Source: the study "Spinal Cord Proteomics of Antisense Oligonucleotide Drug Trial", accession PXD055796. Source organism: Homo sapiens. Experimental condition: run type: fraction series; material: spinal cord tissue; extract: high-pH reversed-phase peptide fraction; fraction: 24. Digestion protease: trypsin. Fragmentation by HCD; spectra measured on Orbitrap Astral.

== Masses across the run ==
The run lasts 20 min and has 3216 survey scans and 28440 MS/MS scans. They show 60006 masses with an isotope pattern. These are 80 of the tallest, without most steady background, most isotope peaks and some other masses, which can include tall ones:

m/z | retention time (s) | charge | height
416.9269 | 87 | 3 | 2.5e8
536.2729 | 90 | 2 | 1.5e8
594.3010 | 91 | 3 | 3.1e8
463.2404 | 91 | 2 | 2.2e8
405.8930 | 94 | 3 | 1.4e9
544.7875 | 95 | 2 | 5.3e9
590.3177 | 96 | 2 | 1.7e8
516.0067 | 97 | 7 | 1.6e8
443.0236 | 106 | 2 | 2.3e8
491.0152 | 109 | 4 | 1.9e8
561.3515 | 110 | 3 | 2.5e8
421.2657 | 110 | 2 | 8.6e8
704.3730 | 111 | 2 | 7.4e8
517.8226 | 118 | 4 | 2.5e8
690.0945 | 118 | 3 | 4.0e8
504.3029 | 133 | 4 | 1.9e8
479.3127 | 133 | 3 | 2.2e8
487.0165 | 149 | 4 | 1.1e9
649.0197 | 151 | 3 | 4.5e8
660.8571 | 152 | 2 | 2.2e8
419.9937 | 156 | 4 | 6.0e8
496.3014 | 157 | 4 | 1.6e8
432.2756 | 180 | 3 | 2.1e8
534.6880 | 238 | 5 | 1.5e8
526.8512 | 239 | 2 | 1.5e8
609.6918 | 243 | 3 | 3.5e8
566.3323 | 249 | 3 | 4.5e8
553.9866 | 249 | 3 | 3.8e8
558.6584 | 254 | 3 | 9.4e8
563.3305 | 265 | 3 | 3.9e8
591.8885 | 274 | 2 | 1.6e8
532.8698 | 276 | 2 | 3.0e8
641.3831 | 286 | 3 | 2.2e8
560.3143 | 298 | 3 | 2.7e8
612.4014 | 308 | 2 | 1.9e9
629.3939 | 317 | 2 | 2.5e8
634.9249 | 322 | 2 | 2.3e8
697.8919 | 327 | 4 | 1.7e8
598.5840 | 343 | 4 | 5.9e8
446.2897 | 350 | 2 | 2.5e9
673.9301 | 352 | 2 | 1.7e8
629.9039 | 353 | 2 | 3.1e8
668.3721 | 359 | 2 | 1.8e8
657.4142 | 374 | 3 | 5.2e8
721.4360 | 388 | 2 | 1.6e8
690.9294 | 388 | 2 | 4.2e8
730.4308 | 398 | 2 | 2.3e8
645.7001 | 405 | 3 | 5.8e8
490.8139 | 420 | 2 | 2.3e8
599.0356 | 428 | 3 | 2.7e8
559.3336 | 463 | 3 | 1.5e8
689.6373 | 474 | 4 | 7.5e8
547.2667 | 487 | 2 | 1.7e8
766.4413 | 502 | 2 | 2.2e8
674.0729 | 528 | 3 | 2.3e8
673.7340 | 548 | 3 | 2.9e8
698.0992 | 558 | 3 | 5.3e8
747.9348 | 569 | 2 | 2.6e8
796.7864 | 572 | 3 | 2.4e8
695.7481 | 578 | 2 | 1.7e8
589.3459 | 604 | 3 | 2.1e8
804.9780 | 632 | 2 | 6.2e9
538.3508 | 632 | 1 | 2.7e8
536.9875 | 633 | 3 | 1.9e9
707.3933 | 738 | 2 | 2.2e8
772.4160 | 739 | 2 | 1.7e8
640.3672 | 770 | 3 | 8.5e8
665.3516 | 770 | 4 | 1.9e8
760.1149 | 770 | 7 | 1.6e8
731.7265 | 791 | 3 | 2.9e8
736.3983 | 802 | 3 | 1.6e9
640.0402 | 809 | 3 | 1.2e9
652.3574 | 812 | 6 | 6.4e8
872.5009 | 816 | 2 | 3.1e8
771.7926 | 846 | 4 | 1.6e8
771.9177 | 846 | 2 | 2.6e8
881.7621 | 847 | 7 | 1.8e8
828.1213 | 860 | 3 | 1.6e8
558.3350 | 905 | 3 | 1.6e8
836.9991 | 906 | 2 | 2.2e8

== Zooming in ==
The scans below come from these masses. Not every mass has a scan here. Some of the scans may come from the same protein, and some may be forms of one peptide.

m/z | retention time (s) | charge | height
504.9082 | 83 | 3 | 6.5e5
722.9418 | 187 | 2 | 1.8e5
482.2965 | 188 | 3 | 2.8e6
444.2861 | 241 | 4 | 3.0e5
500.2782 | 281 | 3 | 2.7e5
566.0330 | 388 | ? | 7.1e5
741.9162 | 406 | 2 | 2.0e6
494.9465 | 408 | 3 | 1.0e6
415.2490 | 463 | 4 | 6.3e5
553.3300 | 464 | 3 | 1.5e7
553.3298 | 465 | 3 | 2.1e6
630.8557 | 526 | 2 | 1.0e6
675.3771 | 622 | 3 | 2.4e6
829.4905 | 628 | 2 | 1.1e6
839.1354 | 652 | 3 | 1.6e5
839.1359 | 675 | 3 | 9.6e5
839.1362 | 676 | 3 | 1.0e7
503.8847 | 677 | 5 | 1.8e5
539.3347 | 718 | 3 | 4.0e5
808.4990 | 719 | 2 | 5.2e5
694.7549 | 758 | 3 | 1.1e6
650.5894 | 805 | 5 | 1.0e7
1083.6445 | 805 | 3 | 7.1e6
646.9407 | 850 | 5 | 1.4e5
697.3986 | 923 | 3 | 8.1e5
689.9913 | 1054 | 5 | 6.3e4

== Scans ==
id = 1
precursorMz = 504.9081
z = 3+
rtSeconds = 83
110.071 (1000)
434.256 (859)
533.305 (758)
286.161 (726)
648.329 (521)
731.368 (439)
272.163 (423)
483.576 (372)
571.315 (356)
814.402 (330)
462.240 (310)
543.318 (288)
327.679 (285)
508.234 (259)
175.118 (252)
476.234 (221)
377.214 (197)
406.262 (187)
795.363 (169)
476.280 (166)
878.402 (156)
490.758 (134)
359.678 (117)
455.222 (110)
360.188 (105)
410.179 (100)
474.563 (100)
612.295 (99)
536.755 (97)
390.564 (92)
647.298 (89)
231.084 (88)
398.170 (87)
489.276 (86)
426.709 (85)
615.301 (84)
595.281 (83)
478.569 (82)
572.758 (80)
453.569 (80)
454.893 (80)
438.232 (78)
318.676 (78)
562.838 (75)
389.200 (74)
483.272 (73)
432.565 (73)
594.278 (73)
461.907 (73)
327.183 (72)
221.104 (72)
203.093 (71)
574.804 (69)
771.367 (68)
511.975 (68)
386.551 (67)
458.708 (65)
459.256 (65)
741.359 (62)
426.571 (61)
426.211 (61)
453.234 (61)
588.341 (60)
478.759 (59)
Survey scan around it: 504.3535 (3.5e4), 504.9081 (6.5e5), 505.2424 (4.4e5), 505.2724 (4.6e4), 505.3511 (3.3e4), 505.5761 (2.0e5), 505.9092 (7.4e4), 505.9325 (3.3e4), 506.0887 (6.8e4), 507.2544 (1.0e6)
Potential peptides:
1. (+304.21)-EHM(+15.99)M(+15.99)DGVTTR | confident, 99%
Explained peaks: imm(H) at 110.071, y(1) at 175.118, b(2)^2 at 286.161, b(3)^2 at 359.678, y(3)-NH3 at 360.188, y(3) at 377.214, a(1) at 406.262, b(1) at 434.256, y(4)-NH3 at 459.256, y(4) at 476.280, p-CH4SO^3 at 483.576, y(5) at 533.305, a(2) at 543.318, b(2) at 571.315, y(6) at 648.329, y(7)-CH4SO at 731.368, y(7) at 795.363, y(8)-CH4SO at 878.402

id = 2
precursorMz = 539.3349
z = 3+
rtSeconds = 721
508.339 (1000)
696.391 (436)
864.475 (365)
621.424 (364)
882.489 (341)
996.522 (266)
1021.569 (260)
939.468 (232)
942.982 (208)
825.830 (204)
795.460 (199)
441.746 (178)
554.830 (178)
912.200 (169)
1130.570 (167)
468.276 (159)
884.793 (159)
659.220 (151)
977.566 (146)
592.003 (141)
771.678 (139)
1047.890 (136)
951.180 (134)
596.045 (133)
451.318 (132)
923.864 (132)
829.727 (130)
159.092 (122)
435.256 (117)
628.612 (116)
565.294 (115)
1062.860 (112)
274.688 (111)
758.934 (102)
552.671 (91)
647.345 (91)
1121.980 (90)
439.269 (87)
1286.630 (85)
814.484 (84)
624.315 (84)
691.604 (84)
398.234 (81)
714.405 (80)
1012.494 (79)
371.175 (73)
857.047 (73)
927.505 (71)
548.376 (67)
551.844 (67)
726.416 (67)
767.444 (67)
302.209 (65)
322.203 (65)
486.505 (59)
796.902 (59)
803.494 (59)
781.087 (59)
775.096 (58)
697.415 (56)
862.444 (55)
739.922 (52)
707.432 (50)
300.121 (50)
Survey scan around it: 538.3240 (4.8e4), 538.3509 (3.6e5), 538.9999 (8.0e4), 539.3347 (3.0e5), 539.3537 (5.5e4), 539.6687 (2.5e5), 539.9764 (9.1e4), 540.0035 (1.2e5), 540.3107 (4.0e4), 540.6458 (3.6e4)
Potential peptides:
1. (+304.21)-YLDVSILGK(+304.21) | confident, 99%
Explained peaks: y(1) at 451.318, b(1) at 468.276, y(2) at 508.339, y(3) at 621.424, b(3) at 696.391, b(4) at 795.460, b(5)-H2O at 864.475, b(5) at 882.489, b(6)-H2O at 977.566

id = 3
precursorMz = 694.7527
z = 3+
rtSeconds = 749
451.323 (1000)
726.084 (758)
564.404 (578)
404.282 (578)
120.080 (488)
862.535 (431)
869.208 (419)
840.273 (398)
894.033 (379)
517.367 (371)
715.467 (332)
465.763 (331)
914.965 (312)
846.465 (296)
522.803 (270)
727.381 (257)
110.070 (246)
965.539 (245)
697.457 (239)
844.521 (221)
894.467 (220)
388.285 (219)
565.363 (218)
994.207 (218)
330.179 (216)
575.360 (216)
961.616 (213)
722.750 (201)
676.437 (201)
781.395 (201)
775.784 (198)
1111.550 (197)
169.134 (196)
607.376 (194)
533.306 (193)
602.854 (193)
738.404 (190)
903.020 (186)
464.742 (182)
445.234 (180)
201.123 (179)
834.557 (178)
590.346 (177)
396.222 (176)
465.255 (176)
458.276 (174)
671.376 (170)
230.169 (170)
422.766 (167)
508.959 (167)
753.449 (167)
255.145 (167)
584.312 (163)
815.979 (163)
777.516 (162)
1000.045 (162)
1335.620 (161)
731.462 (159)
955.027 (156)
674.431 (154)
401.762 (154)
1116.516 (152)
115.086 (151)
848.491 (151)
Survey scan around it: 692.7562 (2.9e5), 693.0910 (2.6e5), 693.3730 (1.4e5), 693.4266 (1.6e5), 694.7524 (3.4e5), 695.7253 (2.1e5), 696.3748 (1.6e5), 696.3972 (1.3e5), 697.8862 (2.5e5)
Potential peptides:
1. (+304.21)-VIPTFVTENNVIK(+304.21) | confident, 99%
Explained peaks: imm(F) at 120.080, b(1) at 404.282, y(1) at 451.323, b(2) at 517.367, y(2) at 564.404, b(4)-H2O at 697.457, b(4) at 715.467, y(4) at 777.516, b(5)-H2O at 844.521, b(5) at 862.535

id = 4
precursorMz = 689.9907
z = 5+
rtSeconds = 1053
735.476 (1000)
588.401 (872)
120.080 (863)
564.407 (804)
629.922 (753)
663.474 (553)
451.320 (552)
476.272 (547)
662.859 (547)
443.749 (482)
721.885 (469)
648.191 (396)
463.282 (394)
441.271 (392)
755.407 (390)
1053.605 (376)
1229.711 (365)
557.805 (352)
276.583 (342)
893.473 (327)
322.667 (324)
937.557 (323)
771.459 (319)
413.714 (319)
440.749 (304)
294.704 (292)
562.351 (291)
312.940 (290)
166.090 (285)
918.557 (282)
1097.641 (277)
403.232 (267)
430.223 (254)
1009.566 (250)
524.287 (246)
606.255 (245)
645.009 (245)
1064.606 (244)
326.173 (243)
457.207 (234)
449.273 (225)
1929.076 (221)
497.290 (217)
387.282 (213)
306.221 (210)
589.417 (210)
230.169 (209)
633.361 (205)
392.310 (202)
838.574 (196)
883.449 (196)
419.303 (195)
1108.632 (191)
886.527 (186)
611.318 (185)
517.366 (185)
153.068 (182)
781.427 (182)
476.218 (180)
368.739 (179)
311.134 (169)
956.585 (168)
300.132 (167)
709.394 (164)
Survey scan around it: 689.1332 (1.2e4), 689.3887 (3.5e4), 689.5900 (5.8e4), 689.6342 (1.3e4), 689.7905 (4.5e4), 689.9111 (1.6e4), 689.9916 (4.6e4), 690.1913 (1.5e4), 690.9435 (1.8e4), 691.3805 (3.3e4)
Potential peptides:
1. (+304.21)-IVAFADAAVEPIDFPIAPVYAASM(+15.99)VLK(+304.21) via the M+3 peak | fairly confident, 85%
Explained peaks: imm(F) at 120.080, int(VEP) at 326.173, y(5)^2 at 449.273, y(1) at 451.320, y(6)-NH3^2 at 476.272, b(2) at 517.366, y(2) at 564.407, b(3) at 588.401, y(3) at 663.474, b(4) at 735.476

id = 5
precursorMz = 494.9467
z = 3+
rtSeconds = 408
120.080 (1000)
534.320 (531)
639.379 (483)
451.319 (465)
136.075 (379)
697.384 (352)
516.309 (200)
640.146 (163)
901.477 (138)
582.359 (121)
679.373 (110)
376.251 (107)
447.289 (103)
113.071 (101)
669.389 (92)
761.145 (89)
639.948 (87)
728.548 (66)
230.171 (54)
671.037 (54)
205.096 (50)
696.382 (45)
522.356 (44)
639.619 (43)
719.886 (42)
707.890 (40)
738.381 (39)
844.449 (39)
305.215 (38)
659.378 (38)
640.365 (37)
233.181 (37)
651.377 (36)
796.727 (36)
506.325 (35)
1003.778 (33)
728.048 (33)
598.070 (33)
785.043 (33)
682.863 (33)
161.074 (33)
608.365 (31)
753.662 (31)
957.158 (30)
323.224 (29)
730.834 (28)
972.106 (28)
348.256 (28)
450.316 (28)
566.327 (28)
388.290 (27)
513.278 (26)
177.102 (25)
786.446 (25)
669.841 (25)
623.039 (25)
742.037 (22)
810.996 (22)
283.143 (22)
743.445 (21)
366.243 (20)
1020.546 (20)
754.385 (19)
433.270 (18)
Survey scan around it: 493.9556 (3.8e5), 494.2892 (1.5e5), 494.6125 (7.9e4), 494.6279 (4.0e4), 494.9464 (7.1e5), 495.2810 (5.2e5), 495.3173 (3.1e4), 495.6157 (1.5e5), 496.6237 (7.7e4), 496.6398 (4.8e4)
Potential peptides:
1. (+304.21)-AASYFGMK(+304.21) | confident, 99%
Explained peaks: imm(F) at 120.080, imm(Y) at 136.075, int(FG-CO) at 177.102, int(FG) at 205.096, tag ion at 305.215, a(1) at 348.256, b(1) at 376.251, b(2) at 447.289, y(1) at 451.319, a(3) at 506.325, b(3)-H2O at 516.309, b(3) at 534.320, y(2) at 582.359, y(3) at 639.379, a(4) at 669.389, b(4)-H2O at 679.373, b(4) at 697.384, y(4) at 786.446, b(5) at 844.449, b(6) at 901.477

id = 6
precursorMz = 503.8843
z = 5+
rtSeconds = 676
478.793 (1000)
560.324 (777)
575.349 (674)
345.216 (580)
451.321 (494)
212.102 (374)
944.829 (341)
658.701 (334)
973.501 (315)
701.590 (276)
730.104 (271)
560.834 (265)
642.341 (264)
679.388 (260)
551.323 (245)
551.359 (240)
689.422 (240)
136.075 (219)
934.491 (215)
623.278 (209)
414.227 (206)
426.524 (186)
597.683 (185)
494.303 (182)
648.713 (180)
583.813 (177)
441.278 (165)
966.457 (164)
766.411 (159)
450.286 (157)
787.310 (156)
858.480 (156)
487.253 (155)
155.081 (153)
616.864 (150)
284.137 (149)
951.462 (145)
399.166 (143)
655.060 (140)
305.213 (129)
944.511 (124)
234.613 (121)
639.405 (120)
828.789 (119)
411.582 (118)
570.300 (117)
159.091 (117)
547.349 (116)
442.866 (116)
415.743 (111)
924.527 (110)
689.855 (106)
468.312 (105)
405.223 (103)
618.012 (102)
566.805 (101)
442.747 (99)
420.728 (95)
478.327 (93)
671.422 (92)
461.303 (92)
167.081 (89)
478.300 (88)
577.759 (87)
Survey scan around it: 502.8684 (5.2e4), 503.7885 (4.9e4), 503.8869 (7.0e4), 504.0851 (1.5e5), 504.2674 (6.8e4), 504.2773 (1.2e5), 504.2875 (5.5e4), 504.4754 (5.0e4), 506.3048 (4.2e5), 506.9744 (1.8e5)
Potential peptides:
1. (+304.21)-VGNPWDPNVLYGPLHTK(+304.21) | confident, 99%
Explained peaks: imm(Y) at 136.075, int(GP) at 155.081, imm(W) at 159.091, int(NP) at 212.102, int(PW) at 284.137, tag ion at 305.213, y(3)^2 at 345.216, int(PWD) at 399.166, int(GPLH) at 405.223, y(8)^3 at 411.582, y(5)-H2O^2 at 441.278, y(5)^2 at 450.286, y(1) at 451.321, b(2) at 461.303, y(6)^2 at 478.793, a(3) at 547.349, y(7)-H2O^2 at 551.323, y(7)^2 at 560.324, b(3) at 575.349, y(8)^2 at 616.864, y(3)-H2O at 671.422, y(3) at 689.422, b(5) at 858.480, b(6) at 973.501

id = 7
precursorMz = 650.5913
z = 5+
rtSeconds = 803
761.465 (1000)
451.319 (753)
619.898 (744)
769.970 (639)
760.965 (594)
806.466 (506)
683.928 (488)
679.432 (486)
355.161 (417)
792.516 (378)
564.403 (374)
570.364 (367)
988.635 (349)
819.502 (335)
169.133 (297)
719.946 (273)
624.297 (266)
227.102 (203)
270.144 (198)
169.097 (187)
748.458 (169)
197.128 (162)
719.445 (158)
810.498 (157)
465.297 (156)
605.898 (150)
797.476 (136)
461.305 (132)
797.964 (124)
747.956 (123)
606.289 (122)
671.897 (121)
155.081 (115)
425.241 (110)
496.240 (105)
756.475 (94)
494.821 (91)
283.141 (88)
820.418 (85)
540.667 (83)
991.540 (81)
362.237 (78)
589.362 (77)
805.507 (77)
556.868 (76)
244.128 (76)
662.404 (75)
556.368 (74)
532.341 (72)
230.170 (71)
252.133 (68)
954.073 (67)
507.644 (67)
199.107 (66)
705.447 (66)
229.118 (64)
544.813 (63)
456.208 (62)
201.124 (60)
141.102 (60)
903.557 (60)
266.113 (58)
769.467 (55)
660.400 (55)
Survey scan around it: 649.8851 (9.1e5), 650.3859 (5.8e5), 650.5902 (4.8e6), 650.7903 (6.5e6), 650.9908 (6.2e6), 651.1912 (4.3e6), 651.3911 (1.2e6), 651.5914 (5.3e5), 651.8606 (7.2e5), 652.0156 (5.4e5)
Potential peptides:
1. (+304.21)-GVAGALRPLVQATVPATPEQPVLDLK(+304.21) | confident, 99%
Explained peaks: int(PA-CO) at 141.102, int(PA) at 169.097, int(VP-CO) at 169.133, int(VP) at 197.128, int(TP) at 199.107, int(TV) at 201.124, int(PE) at 227.102, int(LD) at 229.118, int(PAT-H2O) at 252.133, int(PAT) at 270.144, int(PEQ) at 355.161, b(1) at 362.237, int(PVLD) at 425.241, y(1) at 451.319, int(TPEQ) at 456.208, b(2) at 461.305, b(7)^2 at 465.297, y(6)^2 at 494.821, int(PATPE) at 496.240, b(3) at 532.341, y(2) at 564.403, b(9)^2 at 570.364, b(4) at 589.362, b(10)^2 at 619.898, int(PATPEQ) at 624.297, b(5) at 660.400, y(3)-NH3 at 662.404, y(9)^2 at 671.897, y(3) at 679.432, b(11)^2 at 683.928, b(12)^2 at 719.445, b(12)^2+i at 719.946, b(13)-H2O^2 at 760.965, b(13)-H2O^2+i at 761.465, b(13)^2 at 769.970, y(4) at 792.516, y(12)^2 at 806.466, b(14)-H2O^2 at 810.498, b(14)^2 at 819.502, b(16)^2 at 903.557, b(17)^2 at 954.073, y(6) at 988.635

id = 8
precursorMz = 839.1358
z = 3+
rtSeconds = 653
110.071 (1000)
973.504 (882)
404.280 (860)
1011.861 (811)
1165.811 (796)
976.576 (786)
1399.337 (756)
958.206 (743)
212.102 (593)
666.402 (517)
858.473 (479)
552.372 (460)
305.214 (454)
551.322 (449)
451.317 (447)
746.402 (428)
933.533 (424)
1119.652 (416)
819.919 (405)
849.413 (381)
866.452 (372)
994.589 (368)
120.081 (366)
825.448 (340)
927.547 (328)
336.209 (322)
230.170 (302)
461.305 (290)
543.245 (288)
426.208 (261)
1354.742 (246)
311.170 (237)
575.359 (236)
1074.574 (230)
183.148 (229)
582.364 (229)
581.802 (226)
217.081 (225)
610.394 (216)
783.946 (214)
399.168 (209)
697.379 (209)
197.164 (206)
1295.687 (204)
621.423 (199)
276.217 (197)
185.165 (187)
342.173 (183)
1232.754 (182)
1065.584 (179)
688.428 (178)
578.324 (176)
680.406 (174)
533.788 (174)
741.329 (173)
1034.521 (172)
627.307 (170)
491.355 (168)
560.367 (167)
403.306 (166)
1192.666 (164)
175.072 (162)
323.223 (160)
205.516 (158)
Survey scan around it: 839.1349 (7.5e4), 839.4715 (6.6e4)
Same neutral mass as scan 6, at another charge and at about the same time. Shared peaks include that scan's b(2), b(5), b(6) and y(1).
Potential peptides:
1. (+304.21)-VGNPWDPNVLYGPLHTK(+304.21) | confident, 99%
Explained peaks: imm(H) at 110.071, tag ion at 305.214, int(PNV) at 311.170, y(3)-H2O^2 at 336.209, int(PWD) at 399.168, b(1) at 404.280, y(1) at 451.317, b(2) at 461.305, y(7)-H2O^2 at 551.322, y(2) at 552.372, y(9)^2 at 666.402, b(5) at 858.473, b(6) at 973.504, y(7) at 1119.652, y(8) at 1232.754

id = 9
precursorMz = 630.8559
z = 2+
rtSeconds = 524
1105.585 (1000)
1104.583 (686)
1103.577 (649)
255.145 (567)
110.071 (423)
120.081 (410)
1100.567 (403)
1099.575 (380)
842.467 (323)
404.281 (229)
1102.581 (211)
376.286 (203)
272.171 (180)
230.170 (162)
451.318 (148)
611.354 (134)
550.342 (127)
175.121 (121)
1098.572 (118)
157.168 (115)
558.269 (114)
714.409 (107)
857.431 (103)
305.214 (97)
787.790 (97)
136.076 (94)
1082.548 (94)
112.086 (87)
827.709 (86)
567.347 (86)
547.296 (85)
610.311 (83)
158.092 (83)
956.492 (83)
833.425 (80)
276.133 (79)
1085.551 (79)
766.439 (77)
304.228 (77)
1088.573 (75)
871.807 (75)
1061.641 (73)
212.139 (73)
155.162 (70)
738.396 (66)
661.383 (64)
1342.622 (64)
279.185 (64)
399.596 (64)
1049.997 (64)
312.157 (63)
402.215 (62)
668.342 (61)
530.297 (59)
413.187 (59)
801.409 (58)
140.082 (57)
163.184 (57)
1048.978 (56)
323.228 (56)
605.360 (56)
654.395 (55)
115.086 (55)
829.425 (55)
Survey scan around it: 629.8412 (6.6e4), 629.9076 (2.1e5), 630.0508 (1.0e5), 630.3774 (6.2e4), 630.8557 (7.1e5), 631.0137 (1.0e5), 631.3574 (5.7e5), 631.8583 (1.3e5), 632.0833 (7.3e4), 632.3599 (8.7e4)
Potential peptides:
1. (+304.21)-VYFAGFPR | confident, 99%
Explained peaks: imm(R-NH3) at 112.086, imm(F) at 120.081, imm(Y) at 136.076, y(1)-NH3 at 158.092, y(1) at 175.121, y(2)-NH3 at 255.145, y(2) at 272.171, int(FAG) at 276.133, tag ion at 305.214, a(1) at 376.286, y(3)-NH3 at 402.215, b(1) at 404.281, y(5) at 547.296, b(2) at 567.347, b(3) at 714.409, b(5) at 842.467, y(7) at 857.431

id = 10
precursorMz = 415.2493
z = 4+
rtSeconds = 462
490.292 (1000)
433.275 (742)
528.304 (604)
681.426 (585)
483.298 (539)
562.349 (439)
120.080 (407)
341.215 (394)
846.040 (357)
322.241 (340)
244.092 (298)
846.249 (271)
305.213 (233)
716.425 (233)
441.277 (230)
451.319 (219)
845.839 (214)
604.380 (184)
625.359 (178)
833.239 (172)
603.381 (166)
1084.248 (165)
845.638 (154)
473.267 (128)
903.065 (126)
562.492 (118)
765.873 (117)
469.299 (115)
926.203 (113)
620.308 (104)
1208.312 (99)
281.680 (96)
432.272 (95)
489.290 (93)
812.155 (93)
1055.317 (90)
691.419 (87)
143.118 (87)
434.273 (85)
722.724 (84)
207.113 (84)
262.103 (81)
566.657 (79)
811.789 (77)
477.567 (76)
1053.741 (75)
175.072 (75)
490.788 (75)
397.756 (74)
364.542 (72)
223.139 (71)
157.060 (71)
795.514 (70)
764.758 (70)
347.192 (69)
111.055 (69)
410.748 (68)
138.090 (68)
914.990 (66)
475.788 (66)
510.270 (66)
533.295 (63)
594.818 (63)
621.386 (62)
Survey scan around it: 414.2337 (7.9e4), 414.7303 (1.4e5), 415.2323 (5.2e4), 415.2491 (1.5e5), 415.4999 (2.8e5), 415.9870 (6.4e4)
Potential peptides:
1. (+304.21)-QGLSSSIFT(-18.01)K(+304.21) | fairly confident, 90%
Explained peaks: imm(F) at 120.080, int(SS-H2O) at 157.060, int(SS) at 175.072, int(SSS-H2O) at 244.092, int(SSS) at 262.103, tag ion at 305.213, y(3)^2 at 341.215, y(4)^2 at 397.756, p-H2O^4 at 410.748, y(5)-H2O^2 at 432.272, b(1) at 433.275, y(5)^2 at 441.277, y(1) at 451.319, b(2)-NH3 at 473.267, y(6)-H2O^2 at 475.788, b(2) at 490.292, y(7)^2 at 528.304, b(3) at 603.381, y(3) at 681.426

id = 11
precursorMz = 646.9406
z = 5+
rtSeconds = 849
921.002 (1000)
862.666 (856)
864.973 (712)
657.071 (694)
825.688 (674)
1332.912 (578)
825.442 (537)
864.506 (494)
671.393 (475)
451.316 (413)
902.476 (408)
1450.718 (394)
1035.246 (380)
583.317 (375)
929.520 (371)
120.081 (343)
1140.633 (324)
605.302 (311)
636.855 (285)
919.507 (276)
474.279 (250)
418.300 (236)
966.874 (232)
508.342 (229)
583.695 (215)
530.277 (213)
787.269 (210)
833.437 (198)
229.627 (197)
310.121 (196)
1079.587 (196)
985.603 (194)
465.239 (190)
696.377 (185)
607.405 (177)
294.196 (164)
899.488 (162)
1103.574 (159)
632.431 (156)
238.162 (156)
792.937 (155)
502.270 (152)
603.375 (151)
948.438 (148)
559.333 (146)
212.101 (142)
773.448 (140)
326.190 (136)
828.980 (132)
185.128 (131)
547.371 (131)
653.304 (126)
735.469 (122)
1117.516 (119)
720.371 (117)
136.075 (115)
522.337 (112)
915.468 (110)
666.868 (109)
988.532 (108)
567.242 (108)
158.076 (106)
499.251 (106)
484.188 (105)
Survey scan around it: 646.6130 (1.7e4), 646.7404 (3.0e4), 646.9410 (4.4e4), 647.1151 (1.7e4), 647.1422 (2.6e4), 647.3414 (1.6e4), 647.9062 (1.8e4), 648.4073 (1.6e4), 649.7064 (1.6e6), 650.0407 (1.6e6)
Potential peptides:
1. (+304.21)-LYFVM(+15.99)EYVNGGDLMYHIQQVGK(+304.21) via the M+2 peak | tentative, 55%
Explained peaks: imm(F) at 120.081, imm(Y) at 136.075, b(1) at 418.300, y(1) at 451.316, y(2) at 508.342, y(3) at 607.405, y(4) at 735.469, b(6) at 1103.574

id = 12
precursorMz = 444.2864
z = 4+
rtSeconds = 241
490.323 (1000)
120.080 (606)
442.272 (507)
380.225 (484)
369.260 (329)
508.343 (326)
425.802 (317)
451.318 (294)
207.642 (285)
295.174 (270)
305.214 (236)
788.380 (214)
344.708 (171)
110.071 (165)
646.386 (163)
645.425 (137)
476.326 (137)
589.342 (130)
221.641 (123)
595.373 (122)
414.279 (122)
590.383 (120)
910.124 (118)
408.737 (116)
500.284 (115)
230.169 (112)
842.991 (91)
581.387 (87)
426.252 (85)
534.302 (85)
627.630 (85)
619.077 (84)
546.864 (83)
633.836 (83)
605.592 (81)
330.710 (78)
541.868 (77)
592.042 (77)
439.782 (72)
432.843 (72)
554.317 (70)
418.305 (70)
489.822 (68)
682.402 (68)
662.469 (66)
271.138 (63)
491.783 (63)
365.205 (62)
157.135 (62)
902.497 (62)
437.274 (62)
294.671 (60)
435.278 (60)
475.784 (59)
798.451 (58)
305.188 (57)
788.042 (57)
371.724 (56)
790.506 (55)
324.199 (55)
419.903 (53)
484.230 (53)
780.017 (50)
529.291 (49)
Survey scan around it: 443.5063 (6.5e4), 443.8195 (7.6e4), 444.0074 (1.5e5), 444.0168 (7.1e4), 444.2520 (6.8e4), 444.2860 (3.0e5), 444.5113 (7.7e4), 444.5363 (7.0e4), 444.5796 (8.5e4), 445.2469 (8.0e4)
Potential peptides:
1. (+304.21)-K(+304.21)LEISSGK(+304.21) | confident, 99%
Explained peaks: tag ion at 305.214, b(1)^2 at 369.260, b(2)^2 at 425.802, p-H2O^4 at 439.782, y(1) at 451.318, b(3)^2 at 490.323, y(2) at 508.343, b(4)^2 at 546.864, b(5)^2 at 590.383, p^3 at 592.042, y(3) at 595.373, y(4) at 682.402

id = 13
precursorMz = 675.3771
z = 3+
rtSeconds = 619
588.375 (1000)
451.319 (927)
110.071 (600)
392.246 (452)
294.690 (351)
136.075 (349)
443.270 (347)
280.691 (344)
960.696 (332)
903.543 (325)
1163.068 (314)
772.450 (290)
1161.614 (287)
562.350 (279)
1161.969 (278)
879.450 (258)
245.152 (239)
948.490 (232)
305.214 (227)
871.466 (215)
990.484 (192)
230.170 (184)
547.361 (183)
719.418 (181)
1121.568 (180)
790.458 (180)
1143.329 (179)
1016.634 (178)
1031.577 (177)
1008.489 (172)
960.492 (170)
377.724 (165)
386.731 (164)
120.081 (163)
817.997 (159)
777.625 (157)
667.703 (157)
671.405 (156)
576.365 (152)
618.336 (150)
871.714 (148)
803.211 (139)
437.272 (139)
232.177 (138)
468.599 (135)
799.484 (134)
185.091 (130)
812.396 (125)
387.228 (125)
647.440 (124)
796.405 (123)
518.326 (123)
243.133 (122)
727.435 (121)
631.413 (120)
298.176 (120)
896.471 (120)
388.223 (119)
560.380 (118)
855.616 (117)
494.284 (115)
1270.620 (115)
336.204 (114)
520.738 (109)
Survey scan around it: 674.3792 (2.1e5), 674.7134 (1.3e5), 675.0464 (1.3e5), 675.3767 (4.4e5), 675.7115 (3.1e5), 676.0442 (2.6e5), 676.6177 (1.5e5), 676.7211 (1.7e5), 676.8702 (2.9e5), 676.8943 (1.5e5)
Potential peptides:
1. (+304.21)-SPVTTLLEC(+57.02)MHK(+304.21) | confident, 99%
Explained peaks: imm(H) at 110.071, y(2)^2 at 294.690, int(PVT) at 298.176, tag ion at 305.214, b(1) at 392.246, y(1) at 451.319, b(3) at 588.375, b(4)-H2O at 671.405, y(3) at 719.418, b(5)-H2O at 772.450, b(5) at 790.458, y(4) at 879.450, b(6) at 903.543, y(5)-H2O at 990.484, y(5) at 1008.489, b(7) at 1016.634, y(6) at 1121.568

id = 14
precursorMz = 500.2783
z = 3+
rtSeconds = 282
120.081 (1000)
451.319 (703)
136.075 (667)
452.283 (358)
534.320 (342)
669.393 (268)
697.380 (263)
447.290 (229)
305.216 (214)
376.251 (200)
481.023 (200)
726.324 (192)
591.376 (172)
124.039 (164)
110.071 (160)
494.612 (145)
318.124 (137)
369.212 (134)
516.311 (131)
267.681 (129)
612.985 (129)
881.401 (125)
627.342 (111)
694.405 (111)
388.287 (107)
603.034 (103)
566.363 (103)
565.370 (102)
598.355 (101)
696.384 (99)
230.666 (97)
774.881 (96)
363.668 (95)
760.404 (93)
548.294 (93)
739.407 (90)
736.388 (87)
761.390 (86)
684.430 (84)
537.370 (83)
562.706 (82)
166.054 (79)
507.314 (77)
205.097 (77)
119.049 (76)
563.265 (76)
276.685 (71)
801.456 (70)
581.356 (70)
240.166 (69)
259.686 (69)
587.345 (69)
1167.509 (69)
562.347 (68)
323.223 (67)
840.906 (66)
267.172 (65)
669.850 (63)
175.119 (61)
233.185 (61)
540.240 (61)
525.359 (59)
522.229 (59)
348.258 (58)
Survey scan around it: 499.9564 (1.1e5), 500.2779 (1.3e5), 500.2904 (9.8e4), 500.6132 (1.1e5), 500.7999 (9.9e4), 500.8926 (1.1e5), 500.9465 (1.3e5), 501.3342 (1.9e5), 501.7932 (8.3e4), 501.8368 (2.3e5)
Against scan 5, the neutral mass is about 15.99 Da heavier. The peaks in common include that scan's b(1), b(2), b(3), b(4) and y(1). Shifted by that mass: that scan's y(2) to 598.355.
Potential peptides:
1. (+304.21)-AASYFGM(+15.99)K(+304.21) | confident, 99%
Explained peaks: imm(F) at 120.081, imm(Y) at 136.075, int(FG) at 205.097, tag ion at 305.216, a(1) at 348.258, b(1) at 376.251, b(2) at 447.290, y(1) at 451.319, b(3)-H2O at 516.311, b(3) at 534.320, y(3)-CH4SO at 591.376, y(2) at 598.355, a(4) at 669.393, b(4) at 697.380

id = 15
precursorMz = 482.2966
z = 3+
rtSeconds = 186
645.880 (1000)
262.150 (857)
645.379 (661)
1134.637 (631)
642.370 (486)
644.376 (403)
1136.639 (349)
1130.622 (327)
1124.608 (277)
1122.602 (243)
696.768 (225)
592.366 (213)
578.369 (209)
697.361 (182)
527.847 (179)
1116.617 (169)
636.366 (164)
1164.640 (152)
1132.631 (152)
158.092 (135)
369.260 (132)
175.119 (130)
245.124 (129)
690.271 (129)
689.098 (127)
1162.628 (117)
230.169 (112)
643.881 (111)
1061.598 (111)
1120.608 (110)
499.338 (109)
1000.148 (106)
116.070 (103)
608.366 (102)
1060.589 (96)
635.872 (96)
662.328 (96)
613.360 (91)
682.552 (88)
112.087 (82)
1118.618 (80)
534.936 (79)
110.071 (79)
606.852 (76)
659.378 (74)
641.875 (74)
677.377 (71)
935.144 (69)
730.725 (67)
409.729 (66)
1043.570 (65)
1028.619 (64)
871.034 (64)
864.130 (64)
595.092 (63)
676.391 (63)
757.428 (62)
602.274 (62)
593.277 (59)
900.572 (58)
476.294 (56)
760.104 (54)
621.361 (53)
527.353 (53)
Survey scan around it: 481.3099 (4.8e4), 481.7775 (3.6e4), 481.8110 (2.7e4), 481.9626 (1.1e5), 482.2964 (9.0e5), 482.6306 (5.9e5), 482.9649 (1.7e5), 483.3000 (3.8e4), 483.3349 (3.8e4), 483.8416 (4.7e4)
Potential peptides:
1. (+304.21)-K(+304.21)LFGESR | fairly confident, 95%
Explained peaks: imm(R-NH3) at 112.087, y(1)-NH3 at 158.092, y(1) at 175.119, y(2)-NH3 at 245.124, y(2) at 262.150, b(1)^2 at 369.260, p-H2O^3 at 476.294, b(3)^2 at 499.338, b(4)^2 at 527.847, b(5)^2 at 592.366

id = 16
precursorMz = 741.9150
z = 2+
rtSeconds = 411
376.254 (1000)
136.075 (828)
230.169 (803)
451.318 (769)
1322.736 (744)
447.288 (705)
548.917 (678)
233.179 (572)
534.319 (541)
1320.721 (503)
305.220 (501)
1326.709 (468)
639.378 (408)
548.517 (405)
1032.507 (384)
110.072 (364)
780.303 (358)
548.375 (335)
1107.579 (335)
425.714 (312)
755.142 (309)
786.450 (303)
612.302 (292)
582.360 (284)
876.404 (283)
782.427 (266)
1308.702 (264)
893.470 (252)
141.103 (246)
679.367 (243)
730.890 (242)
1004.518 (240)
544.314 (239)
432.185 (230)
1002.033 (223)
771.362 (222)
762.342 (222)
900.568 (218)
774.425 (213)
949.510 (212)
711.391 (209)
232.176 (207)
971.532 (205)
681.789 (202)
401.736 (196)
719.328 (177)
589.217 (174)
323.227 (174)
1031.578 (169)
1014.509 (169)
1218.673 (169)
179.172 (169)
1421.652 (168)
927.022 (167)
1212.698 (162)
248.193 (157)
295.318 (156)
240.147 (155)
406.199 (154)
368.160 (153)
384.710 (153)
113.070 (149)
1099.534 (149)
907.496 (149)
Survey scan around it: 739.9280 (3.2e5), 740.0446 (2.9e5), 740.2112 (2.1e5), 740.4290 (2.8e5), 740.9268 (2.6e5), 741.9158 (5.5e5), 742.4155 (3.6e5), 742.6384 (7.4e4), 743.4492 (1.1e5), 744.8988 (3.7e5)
The same neutral mass as scan 5, at another charge and at about the same time. Recurring here: scan 5's b(1), b(2), b(3), y(1), y(2), y(3) and y(4).
Potential peptides:
1. (+304.21)-AASYFGMK(+304.21) | confident, 99%
Explained peaks: imm(Y) at 136.075, int(YFG) at 368.160, b(1) at 376.254, b(2) at 447.288, y(1) at 451.318, b(3) at 534.319, y(2) at 582.360, y(3) at 639.378, b(4)-H2O at 679.367, y(4) at 786.450, y(5) at 949.510, a(7) at 1004.518, b(7)-H2O at 1014.509, b(7) at 1032.507, y(7) at 1107.579

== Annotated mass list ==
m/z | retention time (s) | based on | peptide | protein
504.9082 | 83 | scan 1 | (+304.21)-EHM(+15.99)M(+15.99)DGVTTR | PRKCA
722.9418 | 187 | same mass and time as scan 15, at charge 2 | (+304.21)-K(+304.21)LFGESR | LAMA2
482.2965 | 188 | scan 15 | (+304.21)-K(+304.21)LFGESR | LAMA2
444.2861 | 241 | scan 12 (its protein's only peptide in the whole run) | (+304.21)-K(+304.21)LEISSGK(+304.21) | PNPT1 (rests on one peptide)
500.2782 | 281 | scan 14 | (+304.21)-AASYFGM(+15.99)K(+304.21) | SGPL1
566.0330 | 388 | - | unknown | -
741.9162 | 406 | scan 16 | (+304.21)-AASYFGMK(+304.21) | SGPL1
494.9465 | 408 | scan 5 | (+304.21)-AASYFGMK(+304.21) | SGPL1
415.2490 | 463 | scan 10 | (+304.21)-QGLSSSIFT(-18.01)K(+304.21) | ALDH7A1
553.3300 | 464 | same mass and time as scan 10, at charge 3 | (+304.21)-QGLSSSIFT(-18.01)K(+304.21) | ALDH7A1
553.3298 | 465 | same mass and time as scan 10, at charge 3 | (+304.21)-QGLSSSIFT(-18.01)K(+304.21) | ALDH7A1
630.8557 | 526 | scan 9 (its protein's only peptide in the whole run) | (+304.21)-VYFAGFPR | PROS1 (rests on one peptide)
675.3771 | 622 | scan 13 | (+304.21)-SPVTTLLEC(+57.02)MHK(+304.21) | ADAR
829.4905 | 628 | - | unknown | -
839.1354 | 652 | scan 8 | (+304.21)-VGNPWDPNVLYGPLHTK(+304.21) | ALDH7A1
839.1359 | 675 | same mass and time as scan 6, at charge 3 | (+304.21)-VGNPWDPNVLYGPLHTK(+304.21) | ALDH7A1
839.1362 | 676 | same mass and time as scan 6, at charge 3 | (+304.21)-VGNPWDPNVLYGPLHTK(+304.21) | ALDH7A1
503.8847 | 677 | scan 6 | (+304.21)-VGNPWDPNVLYGPLHTK(+304.21) | ALDH7A1
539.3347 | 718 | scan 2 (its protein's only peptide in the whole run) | (+304.21)-YLDVSILGK(+304.21) | METTL3 (rests on one peptide)
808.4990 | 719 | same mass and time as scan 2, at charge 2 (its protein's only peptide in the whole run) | (+304.21)-YLDVSILGK(+304.21) | METTL3 (rests on one peptide)
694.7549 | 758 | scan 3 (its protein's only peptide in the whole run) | (+304.21)-VIPTFVTENNVIK(+304.21) | CCP110 (rests on one peptide)
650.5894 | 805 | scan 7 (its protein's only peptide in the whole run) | (+304.21)-GVAGALRPLVQATVPATPEQPVLDLK(+304.21) | UQCRFS1P1 (or a close relative) (rests on one peptide)
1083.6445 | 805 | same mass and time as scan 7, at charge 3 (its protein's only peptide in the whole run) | (+304.21)-GVAGALRPLVQATVPATPEQPVLDLK(+304.21) | UQCRFS1P1 (or a close relative) (rests on one peptide)
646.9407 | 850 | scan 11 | (+304.21)-LYFVM(+15.99)EYVNGGDLMYHIQQVGK(+304.21) via the M+2 peak (uncertain) | PRKCA, if the peptide is right
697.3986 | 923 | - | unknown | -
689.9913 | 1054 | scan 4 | (+304.21)-IVAFADAAVEPIDFPIAPVYAASM(+15.99)VLK(+304.21) via the M+3 peak | ACAT1

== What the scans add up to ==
- Scans 6, 8 and 10: 2 peptides of Alpha-aminoadipic semialdehyde dehydrogenase (ALDH7A1, P49419). These scans cover residues 359-375 and 453-462 of its 539 residues.